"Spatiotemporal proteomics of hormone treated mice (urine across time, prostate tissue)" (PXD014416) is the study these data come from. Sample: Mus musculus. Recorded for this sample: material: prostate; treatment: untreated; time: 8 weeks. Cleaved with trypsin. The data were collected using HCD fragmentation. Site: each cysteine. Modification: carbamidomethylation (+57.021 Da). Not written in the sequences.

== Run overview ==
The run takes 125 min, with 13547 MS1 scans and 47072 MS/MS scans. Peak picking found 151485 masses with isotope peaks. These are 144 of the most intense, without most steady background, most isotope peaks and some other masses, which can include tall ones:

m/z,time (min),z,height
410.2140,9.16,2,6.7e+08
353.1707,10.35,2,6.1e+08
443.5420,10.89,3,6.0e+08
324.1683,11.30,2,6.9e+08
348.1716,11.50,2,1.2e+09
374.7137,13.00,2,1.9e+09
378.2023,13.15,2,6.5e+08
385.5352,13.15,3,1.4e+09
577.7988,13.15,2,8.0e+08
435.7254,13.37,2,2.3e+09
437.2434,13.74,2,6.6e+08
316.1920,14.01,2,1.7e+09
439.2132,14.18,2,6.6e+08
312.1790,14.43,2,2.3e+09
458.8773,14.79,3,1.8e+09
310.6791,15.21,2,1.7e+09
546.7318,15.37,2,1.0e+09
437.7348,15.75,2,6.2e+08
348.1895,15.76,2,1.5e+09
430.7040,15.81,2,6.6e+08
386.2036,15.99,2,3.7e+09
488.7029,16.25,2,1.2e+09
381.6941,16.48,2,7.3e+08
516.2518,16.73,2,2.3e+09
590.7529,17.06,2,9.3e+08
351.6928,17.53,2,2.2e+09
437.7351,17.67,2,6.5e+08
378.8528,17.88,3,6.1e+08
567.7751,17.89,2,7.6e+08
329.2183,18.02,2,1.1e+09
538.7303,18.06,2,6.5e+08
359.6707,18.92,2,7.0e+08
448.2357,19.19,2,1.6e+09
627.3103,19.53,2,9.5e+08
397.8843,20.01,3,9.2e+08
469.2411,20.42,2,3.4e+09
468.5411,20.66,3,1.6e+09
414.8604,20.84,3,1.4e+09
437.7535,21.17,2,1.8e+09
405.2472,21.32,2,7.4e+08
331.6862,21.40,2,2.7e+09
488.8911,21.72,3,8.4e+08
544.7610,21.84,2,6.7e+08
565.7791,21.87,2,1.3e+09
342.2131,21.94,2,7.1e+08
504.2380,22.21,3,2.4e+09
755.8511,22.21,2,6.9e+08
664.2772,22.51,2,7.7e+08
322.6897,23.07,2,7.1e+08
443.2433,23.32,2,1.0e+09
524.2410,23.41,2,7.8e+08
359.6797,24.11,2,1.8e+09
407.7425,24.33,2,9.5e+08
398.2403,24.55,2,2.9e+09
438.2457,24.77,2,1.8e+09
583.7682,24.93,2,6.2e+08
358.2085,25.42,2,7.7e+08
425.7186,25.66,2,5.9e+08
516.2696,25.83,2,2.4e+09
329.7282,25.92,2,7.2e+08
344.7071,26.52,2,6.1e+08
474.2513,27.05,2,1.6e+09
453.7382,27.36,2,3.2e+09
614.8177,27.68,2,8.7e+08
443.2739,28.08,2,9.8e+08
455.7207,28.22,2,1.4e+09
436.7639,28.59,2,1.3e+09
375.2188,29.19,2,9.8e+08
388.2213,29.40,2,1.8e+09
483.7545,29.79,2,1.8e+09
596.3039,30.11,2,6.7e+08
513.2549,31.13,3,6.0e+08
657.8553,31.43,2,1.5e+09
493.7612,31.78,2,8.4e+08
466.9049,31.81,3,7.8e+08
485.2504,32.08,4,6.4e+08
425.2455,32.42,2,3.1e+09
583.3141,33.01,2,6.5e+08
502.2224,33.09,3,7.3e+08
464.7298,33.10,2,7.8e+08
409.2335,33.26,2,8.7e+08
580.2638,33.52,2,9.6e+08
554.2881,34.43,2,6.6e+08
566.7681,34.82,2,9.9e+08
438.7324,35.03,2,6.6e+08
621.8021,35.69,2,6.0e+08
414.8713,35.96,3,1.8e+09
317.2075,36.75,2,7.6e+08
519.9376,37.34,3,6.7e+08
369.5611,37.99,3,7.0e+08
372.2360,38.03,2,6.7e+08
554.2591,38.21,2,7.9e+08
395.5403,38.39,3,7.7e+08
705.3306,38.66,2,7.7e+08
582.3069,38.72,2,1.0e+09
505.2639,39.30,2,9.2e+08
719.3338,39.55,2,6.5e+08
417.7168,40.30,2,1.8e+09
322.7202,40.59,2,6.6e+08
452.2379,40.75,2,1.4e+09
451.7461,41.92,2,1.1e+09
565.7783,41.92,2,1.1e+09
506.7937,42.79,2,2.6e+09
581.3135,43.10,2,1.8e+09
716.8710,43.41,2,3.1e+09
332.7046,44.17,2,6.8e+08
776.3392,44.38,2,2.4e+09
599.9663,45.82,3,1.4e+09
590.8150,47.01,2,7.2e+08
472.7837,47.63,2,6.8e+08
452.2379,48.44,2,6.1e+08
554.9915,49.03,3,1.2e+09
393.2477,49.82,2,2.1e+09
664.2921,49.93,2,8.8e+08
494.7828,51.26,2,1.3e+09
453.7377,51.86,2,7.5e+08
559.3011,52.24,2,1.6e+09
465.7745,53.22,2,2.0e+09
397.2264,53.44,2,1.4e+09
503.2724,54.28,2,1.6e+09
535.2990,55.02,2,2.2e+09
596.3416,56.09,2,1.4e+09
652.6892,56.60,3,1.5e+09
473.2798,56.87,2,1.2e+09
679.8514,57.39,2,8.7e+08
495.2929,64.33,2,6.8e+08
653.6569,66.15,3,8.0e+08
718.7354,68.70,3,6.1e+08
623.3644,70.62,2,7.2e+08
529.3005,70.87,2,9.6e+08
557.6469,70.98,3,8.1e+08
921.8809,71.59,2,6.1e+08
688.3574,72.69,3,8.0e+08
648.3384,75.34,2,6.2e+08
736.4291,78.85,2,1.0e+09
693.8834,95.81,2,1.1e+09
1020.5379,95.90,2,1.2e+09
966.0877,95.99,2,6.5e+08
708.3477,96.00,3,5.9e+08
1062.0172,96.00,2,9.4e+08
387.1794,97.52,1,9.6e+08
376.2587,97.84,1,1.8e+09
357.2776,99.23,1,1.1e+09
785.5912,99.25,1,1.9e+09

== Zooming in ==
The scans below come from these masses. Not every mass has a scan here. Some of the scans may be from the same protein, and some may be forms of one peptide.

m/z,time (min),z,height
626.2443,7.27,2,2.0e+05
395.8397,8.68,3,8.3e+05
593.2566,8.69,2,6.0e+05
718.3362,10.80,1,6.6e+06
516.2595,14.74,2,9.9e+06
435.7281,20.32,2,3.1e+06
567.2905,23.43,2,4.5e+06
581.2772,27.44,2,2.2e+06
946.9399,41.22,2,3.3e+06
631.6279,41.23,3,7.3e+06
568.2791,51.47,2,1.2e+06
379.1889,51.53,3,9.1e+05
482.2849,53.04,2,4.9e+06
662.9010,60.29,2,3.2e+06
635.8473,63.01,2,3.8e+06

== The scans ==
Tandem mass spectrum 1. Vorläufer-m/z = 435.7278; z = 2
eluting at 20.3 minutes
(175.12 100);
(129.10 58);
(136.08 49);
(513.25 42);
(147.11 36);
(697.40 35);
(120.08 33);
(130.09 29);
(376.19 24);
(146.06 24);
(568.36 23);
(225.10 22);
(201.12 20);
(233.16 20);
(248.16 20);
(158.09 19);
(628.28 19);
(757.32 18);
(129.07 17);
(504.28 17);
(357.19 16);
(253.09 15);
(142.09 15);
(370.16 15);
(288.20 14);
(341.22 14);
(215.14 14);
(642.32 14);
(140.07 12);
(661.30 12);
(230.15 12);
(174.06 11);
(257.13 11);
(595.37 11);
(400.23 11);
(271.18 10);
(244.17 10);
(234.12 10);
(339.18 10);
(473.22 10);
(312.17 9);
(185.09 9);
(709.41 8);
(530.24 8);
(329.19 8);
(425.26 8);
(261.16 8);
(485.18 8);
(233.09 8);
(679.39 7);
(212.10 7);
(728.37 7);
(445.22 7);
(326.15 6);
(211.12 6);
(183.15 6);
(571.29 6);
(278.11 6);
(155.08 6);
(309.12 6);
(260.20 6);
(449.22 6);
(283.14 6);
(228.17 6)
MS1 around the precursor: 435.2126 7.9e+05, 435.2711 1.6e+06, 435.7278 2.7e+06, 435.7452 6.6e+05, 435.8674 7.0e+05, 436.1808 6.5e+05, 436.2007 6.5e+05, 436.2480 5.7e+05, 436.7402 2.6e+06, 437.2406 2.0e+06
Identified fragments: {"147.11": "y1+", "244.17": "y2+", "341.22": "y3+", "568.36": "y5+", "697.40": "y6+", "174.06": "b1+", "530.24": "b4+", "129.10": "y1-H2O+", "130.09": "y1-NH3+", "679.39": "y6-H2O+", "146.06": "a1+"}
Top hit: (ac)-MEARPPK
Match probability: 99%
From: Pleckstrin homology domain-containing family S member 1 (Plekhs1, Q8BW88)

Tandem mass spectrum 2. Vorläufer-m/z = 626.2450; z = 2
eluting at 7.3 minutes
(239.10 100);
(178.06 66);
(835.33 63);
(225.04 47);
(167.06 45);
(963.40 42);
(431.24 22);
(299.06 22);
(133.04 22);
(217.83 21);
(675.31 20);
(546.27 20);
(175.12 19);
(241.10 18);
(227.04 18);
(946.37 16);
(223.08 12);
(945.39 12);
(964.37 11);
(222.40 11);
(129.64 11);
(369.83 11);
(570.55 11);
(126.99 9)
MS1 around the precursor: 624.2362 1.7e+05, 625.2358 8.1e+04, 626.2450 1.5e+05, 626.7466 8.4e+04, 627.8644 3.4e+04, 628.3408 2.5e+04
Identified fragments: {"175.12": "y1+", "431.24": "y3+", "546.27": "y4+", "675.31": "y5+", "835.33": "y6+", "963.40": "y7+", "945.39": "y7-H2O+", "946.37": "y7-NH3+", "133.04": "a1+"}
Top hit: CQQCEDQQR
Match probability: 99%
From: Sarcolemmal membrane-associated protein (Slmap, Q3URD3)

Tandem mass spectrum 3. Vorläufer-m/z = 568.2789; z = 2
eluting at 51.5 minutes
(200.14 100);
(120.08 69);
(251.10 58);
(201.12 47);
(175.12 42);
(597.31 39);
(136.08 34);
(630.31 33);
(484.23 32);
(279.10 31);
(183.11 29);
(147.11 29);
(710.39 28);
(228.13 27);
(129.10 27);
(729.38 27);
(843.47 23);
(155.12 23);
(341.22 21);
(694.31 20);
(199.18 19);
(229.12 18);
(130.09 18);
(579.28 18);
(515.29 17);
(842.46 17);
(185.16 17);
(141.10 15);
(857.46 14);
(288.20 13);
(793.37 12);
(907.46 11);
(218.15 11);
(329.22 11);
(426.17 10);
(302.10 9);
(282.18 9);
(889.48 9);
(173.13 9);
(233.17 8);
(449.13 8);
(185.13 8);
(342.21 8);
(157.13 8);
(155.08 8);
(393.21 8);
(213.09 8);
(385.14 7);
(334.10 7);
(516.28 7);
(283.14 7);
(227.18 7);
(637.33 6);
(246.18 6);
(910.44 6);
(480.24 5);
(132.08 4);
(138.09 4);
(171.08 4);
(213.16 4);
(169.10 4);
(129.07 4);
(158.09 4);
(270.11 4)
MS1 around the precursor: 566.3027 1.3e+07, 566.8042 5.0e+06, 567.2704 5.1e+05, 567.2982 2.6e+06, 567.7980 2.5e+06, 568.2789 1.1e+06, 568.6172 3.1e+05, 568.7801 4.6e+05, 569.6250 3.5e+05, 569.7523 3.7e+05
Identified fragments: {"175.12": "y1+", "484.23": "y4+", "597.31": "y5+", "710.39": "y6+", "857.46": "y7+", "279.10": "b2+", "426.17": "b3+", "158.09": "y1-NH3+", "251.10": "a2+", "120.08": "imm. F", "136.08": "imm. Y"}
Top hit: DYFLIGHDR
Match probability: 99%
From: Pleckstrin homology domain-containing family S member 1 (Plekhs1, Q8BW88)
Probable second peptide in the scan: NLLVDGEM(ox)VK (2+, m/z 567.30): y1+ 147.11, b2+ 228.13, y2+ 246.18, b3+ 341.22, y3+ 393.21, y5+ 579.28, y6+ 694.31, y7+ 793.37

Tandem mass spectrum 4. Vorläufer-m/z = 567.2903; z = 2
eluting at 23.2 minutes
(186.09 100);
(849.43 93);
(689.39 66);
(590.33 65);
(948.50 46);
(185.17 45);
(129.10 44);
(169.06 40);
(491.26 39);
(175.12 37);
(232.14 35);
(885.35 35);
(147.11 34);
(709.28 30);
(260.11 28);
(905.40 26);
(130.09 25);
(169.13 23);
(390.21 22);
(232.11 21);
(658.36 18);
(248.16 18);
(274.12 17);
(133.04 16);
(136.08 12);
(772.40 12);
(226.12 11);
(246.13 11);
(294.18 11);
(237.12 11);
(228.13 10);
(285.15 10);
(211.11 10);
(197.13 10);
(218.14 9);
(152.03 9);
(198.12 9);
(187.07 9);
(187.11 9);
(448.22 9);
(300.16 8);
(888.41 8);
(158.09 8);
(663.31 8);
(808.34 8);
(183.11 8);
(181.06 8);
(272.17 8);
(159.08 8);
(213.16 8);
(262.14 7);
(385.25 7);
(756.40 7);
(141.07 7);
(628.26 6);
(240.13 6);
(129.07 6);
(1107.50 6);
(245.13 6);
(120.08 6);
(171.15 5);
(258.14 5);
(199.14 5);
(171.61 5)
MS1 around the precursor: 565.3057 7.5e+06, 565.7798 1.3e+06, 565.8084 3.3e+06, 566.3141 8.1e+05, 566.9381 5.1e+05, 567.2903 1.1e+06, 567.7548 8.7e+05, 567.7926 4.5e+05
Identified fragments: {"175.12": "y1+", "390.21": "y4+", "491.26": "y5+", "590.33": "y6+", "689.39": "y7+", "849.43": "y8+", "948.50": "y9+", "186.09": "b2+", "285.15": "b3+", "245.13": "y2-NH3+", "237.12": "y5-H2O++", "169.06": "b2-NH3+", "158.09": "a2+", "129.07": "internal GA", "141.07": "internal TG-H2O", "159.08": "internal TG", "171.15": "internal VV-CO", "199.14": "internal VV", "228.13": "internal QV", "232.11": "internal VC-CO", "240.13": "internal VTG-H2O", "258.14": "internal VTG", "260.11": "internal VC", "133.04": "imm. C(cam)"}
Top hit: GQVCVVTGASR
Match probability: 99%
From: Dehydrogenase/reductase SDR family member 1 (Dhrs1, Q99L04)

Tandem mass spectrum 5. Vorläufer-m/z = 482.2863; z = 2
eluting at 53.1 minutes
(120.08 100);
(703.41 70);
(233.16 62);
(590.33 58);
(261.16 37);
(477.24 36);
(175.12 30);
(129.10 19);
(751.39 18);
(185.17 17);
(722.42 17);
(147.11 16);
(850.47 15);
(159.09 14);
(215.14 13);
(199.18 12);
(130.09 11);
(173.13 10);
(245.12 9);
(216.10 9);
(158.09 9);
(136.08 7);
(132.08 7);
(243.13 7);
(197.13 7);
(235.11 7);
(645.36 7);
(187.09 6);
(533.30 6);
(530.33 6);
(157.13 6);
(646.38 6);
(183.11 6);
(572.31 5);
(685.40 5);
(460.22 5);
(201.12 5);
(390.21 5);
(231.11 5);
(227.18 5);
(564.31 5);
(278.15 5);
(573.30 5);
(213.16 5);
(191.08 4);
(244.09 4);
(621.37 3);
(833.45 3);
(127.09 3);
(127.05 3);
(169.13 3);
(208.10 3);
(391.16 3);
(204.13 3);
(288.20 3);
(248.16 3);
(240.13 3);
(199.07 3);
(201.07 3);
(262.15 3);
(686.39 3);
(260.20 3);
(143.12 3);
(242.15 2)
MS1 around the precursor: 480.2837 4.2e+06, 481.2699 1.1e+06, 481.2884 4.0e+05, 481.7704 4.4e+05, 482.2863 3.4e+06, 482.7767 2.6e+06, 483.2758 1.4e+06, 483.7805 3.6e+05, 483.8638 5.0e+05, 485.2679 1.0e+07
Identified fragments: {"175.12": "y1+", "262.15": "y2+", "390.21": "y3+", "477.24": "y4+", "590.33": "y5+", "703.41": "y6+", "850.47": "y7+", "261.16": "b2+", "158.09": "y1-NH3+", "245.12": "y2-NH3+", "460.22": "y4-NH3+", "572.31": "y5-H2O+", "573.30": "y5-NH3+", "686.39": "y6-NH3+", "833.45": "y7-NH3+", "685.40": "b6-NH3+", "233.16": "a2+", "173.13": "internal LS-CO", "183.11": "internal LS-H2O", "199.18": "internal IL-CO", "201.12": "internal LS", "216.10": "internal SQ", "227.18": "internal IL", "120.08": "imm. F"}
Top hit: LFILSQSR
Match probability: 99%
From: Pleckstrin homology domain-containing family S member 1 (Plekhs1, Q8BW88)

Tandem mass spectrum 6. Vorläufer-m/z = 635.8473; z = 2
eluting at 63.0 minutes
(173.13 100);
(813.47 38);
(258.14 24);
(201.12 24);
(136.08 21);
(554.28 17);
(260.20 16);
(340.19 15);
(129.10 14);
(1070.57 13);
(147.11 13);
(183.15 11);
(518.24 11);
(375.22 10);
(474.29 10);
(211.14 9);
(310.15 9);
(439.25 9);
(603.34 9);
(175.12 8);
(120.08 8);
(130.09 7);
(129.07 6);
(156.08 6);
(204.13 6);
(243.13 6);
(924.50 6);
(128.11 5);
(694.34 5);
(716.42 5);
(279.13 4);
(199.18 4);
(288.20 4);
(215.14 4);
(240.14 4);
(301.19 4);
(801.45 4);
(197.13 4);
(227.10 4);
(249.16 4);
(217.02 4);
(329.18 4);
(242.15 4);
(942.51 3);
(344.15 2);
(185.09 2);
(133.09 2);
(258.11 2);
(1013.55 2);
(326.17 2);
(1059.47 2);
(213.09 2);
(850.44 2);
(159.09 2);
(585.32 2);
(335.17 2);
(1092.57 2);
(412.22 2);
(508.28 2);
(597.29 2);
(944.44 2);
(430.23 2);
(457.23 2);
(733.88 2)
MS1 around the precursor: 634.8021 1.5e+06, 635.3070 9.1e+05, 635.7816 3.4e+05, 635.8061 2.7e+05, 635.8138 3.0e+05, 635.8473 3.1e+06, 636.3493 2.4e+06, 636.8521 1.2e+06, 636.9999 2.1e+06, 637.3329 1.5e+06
Identified fragments: {"147.11": "y1+", "260.20": "y2+", "375.22": "y3+", "474.29": "y4+", "603.34": "y5+", "716.42": "y6+", "813.47": "y7+", "942.51": "y8+", "1013.55": "y9+", "1070.57": "y10+", "201.12": "b2+", "258.14": "b3+", "329.18": "b4+", "129.10": "y1-H2O+", "130.09": "y1-NH3+", "585.32": "y5-H2O+", "924.50": "y8-H2O+", "240.14": "b3-H2O+", "173.13": "a2+", "301.19": "a4+", "129.07": "internal GA", "183.15": "internal PL-CO", "211.14": "internal PL", "215.14": "internal LE-CO", "227.10": "internal EP", "242.15": "internal LGA", "243.13": "internal LE", "340.19": "internal EPL", "344.15": "internal EVD", "439.25": "internal PLEV", "457.23": "internal LEVD", "554.28": "internal PLEVD"}
Top hit: SLGAEPLEVDLK
Match probability: 99%
From: NAD(P) transhydrogenase, mitochondrial (Nnt, Q61941)

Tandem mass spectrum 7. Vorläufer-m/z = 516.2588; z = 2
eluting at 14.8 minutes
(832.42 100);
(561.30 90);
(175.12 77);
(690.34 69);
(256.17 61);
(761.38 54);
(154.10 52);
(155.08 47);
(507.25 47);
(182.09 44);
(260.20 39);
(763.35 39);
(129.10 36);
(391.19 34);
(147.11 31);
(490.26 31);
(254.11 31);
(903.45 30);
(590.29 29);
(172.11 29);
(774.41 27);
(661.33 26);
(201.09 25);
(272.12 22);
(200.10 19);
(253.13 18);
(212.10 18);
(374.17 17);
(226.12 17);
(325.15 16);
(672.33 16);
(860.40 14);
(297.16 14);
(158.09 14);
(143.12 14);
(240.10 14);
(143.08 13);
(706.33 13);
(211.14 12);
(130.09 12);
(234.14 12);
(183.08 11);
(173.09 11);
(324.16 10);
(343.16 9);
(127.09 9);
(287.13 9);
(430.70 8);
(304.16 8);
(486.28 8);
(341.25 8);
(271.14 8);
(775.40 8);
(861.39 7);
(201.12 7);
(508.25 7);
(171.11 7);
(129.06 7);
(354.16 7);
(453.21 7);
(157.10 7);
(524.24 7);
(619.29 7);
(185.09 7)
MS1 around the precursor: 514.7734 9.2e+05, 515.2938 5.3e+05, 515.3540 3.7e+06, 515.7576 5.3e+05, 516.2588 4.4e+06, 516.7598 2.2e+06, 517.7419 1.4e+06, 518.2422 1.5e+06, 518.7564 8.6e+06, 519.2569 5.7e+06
Identified fragments: {"175.12": "y1+", "304.16": "y2+", "391.19": "y3+", "490.26": "y4+", "561.30": "y5+", "690.34": "y6+", "761.38": "y7+", "832.42": "y8+", "903.45": "y9+", "200.10": "b2+", "271.14": "b3+", "158.09": "y1-NH3+", "287.13": "y2-NH3+", "374.17": "y3-NH3+", "672.33": "y6-H2O+", "182.09": "b2-H2O+", "183.08": "b2-NH3+", "253.13": "b3-H2O+", "254.11": "b3-NH3+", "324.16": "b4-H2O+", "325.15": "b4-NH3+", "453.21": "b5-H2O+", "172.11": "a2+", "507.25": "precursor-H2O++", "143.08": "internal AA", "143.12": "internal AV-CO", "171.11": "internal AV", "173.09": "internal AE-CO", "201.09": "internal AE", "272.12": "internal AAE"}
Top hit: QAAAEAVSER
Match probability: 99%
From: Sarcolemmal membrane-associated protein (Slmap, Q3URD3)

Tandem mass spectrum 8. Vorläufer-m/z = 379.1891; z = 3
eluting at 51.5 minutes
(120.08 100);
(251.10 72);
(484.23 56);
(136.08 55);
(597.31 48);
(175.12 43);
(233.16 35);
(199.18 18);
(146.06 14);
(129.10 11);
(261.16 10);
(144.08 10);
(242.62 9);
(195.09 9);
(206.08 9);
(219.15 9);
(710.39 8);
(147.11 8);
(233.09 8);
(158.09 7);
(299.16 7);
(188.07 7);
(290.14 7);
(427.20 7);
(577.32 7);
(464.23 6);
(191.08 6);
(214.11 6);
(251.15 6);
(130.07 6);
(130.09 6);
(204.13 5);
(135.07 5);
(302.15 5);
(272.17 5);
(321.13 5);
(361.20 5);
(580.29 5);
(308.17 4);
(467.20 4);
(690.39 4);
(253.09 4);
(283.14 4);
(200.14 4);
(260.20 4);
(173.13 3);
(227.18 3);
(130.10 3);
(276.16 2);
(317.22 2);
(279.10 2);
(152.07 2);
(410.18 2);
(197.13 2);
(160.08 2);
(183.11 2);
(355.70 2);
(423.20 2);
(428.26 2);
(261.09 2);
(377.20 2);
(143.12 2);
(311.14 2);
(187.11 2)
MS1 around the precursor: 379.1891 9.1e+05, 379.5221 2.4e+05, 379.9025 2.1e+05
The same neutral mass as scan 3, in a different charge state and at about the same time. Recurring here: scan 3's b2+, y1+, y4+, y5+ and y6+.
Identified fragments: {"175.12": "y1+", "290.14": "y2+", "427.20": "y3+", "214.11": "y3++", "484.23": "y4+", "242.62": "y4++", "597.31": "y5+", "299.16": "y5++", "710.39": "y6+", "355.70": "y6++", "279.10": "b2+", "158.09": "y1-NH3+", "410.18": "y3-NH3+", "467.20": "y4-NH3+", "580.29": "y5-NH3+", "261.09": "b2-H2O+", "251.10": "a2+", "195.09": "internal GH", "199.18": "internal LI-CO", "227.18": "internal LI", "233.16": "internal FL-CO", "253.09": "internal HD", "261.16": "internal FL", "283.14": "internal YF-CO", "308.17": "internal IGH", "311.14": "internal YF", "423.20": "internal IGHD", "120.08": "imm. F", "136.08": "imm. Y"}
Top hit: DYFLIGHDR
Match probability: 99%
From: Pleckstrin homology domain-containing family S member 1 (Plekhs1, Q8BW88)

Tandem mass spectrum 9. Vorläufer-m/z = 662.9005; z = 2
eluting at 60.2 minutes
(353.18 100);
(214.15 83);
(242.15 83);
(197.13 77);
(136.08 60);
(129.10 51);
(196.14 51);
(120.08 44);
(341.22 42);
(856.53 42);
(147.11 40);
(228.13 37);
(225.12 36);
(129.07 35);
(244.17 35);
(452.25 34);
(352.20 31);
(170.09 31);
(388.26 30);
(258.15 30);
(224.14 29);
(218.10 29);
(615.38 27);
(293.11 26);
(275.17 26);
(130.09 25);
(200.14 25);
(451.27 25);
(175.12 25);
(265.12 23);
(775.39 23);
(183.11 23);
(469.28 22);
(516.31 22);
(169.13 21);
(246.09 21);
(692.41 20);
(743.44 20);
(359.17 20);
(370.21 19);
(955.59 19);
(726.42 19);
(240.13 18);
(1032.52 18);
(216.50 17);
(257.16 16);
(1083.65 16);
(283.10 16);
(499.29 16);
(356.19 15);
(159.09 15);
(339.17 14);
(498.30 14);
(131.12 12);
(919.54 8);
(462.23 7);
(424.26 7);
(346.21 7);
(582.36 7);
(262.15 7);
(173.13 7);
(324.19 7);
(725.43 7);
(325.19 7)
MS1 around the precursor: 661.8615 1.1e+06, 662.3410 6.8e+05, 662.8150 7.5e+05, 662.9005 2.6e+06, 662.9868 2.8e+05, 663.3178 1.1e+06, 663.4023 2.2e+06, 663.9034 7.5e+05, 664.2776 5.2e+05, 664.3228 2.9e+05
Identified fragments: {"147.11": "y1+", "275.17": "y2+", "388.26": "y3+", "516.31": "y4+", "615.38": "y5+", "743.44": "y6+", "856.53": "y7+", "955.59": "y8+", "1083.65": "y9+", "242.15": "b2+", "370.21": "b3+", "469.28": "b4+", "582.36": "b5+", "129.10": "y1-H2O+", "130.09": "y1-NH3+", "257.16": "y2-H2O+", "258.15": "y2-NH3+", "498.30": "y4-H2O+", "499.29": "y4-NH3+", "726.42": "y6-NH3+", "224.14": "b2-H2O+", "225.12": "b2-NH3+", "352.20": "b3-H2O+", "353.18": "b3-NH3+", "451.27": "b4-H2O+", "452.25": "b4-NH3+", "692.41": "b6-H2O+", "919.54": "b8-H2O+", "214.15": "a2+", "200.14": "internal QV-CO", "228.13": "internal QV", "341.22": "internal IQV", "356.19": "internal QVQ"}
Top hit: QIQVLQVQLQK
Match probability: 99%
From: Sarcolemmal membrane-associated protein (Slmap, Q3URD3)

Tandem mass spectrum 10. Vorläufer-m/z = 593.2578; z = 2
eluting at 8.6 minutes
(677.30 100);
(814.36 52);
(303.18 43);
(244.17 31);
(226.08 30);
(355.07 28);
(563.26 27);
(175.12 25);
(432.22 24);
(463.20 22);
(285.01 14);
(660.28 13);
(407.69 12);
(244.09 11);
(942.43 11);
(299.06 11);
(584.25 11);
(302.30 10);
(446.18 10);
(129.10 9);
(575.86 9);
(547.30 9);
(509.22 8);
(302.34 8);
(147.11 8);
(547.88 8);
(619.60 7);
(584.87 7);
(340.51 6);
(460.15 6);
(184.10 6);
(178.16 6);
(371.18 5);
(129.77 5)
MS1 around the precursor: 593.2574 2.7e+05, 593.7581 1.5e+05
Identified fragments: {"175.12": "y1+", "303.18": "y2+", "432.22": "y3+", "563.26": "y4+", "677.30": "y5+", "814.36": "y6+", "407.69": "y6++", "942.43": "y7+", "244.09": "b2+", "660.28": "y5-NH3+", "463.20": "y7-NH3++", "226.08": "b2-H2O+", "584.25": "precursor-H2O++"}
Top hit: ENQHNMEQR
Match probability: 99%
From: Caveolae-associated protein 2 (Cavin2, Q63918)

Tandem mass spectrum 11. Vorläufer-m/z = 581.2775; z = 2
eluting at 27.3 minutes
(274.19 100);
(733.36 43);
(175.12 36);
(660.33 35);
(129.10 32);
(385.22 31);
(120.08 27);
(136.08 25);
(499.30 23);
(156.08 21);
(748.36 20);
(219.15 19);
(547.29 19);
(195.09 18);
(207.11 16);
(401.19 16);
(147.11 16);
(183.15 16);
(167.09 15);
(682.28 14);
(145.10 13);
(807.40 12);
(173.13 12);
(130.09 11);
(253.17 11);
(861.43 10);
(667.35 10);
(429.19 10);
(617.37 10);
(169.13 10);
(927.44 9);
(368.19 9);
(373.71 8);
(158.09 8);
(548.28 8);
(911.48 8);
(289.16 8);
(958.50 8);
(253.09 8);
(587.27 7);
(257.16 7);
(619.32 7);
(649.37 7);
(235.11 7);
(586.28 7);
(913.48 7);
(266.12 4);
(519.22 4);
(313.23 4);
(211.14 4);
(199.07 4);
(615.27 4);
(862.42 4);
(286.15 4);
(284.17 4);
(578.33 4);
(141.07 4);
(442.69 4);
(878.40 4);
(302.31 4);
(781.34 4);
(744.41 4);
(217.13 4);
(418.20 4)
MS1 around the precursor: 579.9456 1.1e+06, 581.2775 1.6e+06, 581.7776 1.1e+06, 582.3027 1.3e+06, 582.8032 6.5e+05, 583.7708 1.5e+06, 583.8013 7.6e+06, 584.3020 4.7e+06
Identified fragments: {"175.12": "y1+", "274.19": "y2+", "547.29": "y5+", "733.36": "y6+", "927.44": "y8+", "235.11": "b2+", "429.19": "b4+", "615.27": "b5+", "158.09": "y1-NH3+", "257.16": "y2-NH3+", "207.11": "a2+", "401.19": "a4+", "587.27": "a5+", "266.12": "internal AGH", "136.08": "imm. Y"}
Top hit: YAGHWTGDVR
Match probability: 99%
From: Lysosomal alpha-glucosidase (Gaa, P70699)

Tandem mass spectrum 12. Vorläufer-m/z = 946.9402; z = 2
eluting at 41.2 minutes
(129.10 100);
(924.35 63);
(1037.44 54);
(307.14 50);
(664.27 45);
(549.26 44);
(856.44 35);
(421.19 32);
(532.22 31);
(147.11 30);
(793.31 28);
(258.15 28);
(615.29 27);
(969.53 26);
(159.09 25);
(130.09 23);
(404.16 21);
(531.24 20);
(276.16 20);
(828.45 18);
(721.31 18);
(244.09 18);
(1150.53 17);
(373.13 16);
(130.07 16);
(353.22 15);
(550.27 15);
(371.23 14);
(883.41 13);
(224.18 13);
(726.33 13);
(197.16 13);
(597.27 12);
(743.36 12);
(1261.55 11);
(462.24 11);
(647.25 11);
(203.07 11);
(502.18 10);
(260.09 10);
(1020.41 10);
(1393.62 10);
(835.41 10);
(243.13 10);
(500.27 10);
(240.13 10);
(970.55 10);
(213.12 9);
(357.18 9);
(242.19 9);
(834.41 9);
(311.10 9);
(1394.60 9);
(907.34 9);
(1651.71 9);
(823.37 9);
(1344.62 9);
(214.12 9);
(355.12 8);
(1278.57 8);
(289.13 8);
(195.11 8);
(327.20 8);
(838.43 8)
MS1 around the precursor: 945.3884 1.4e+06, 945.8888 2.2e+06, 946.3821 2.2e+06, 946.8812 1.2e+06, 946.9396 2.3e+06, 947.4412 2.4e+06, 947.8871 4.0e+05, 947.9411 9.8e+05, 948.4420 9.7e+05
Identified fragments: {"147.11": "y1+", "307.14": "y2+", "421.19": "y3+", "664.27": "y5+", "793.31": "y6+", "924.35": "y7+", "1037.44": "y8+", "1150.53": "y9+", "1278.57": "y10+", "1393.62": "y11+", "1651.71": "y13+", "242.19": "b2+", "371.23": "b3+", "500.27": "b4+", "615.29": "b5+", "743.36": "b6+", "856.44": "b7+", "969.53": "b8+", "1344.62": "b11+", "129.10": "y1-H2O+", "130.09": "y1-NH3+", "289.13": "y2-H2O+", "404.16": "y3-NH3+", "532.22": "y4-NH3+", "647.25": "y5-NH3+", "907.34": "y7-NH3+", "1020.41": "y8-NH3+", "1261.55": "y10-NH3+", "224.18": "b2-H2O+", "353.22": "b3-H2O+", "726.33": "b6-NH3+", "838.43": "b7-H2O+", "828.45": "a7+", "243.13": "internal LE", "244.09": "internal DQ", "355.12": "internal EDQ-H2O", "357.18": "internal DQI", "373.13": "internal EDQ", "502.18": "internal EEDQ"}
Top hit: KLEEDQIIMEDQNCK
Match probability: 99%
From: Myosin-9 (Myh9, Q8VDD5)

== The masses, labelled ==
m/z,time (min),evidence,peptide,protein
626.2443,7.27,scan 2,CQQCEDQQR,Slmap
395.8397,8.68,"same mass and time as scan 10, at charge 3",ENQHNMEQR,Cavin2
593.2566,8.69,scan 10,ENQHNMEQR,Cavin2
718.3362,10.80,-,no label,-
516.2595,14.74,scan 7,QAAAEAVSER,Slmap
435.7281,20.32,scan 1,(ac)-MEARPPK,Plekhs1
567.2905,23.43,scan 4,GQVCVVTGASR,Dhrs1
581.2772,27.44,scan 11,YAGHWTGDVR,Gaa
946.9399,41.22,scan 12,KLEEDQIIMEDQNCK,Myh9
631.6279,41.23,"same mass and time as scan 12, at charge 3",KLEEDQIIMEDQNCK,Myh9
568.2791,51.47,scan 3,DYFLIGHDR,Plekhs1
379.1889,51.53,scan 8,DYFLIGHDR,Plekhs1
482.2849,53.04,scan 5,LFILSQSR,Plekhs1
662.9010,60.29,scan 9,QIQVLQVQLQK,Slmap
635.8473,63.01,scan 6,SLGAEPLEVDLK,Nnt

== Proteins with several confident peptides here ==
- Scans 1, 3, 5 and 8: 3 peptides of Pleckstrin homology domain-containing family S member 1 (Plekhs1, Q8BW88). These scans cover residues 1-7, 46-53 and 112-120 of its 474 residues.
- Scans 2, 7 and 9: 3 peptides of Sarcolemmal membrane-associated protein (Slmap, Q3URD3). These scans cover residues 561-571, 606-615 and 658-666 of its 845 residues.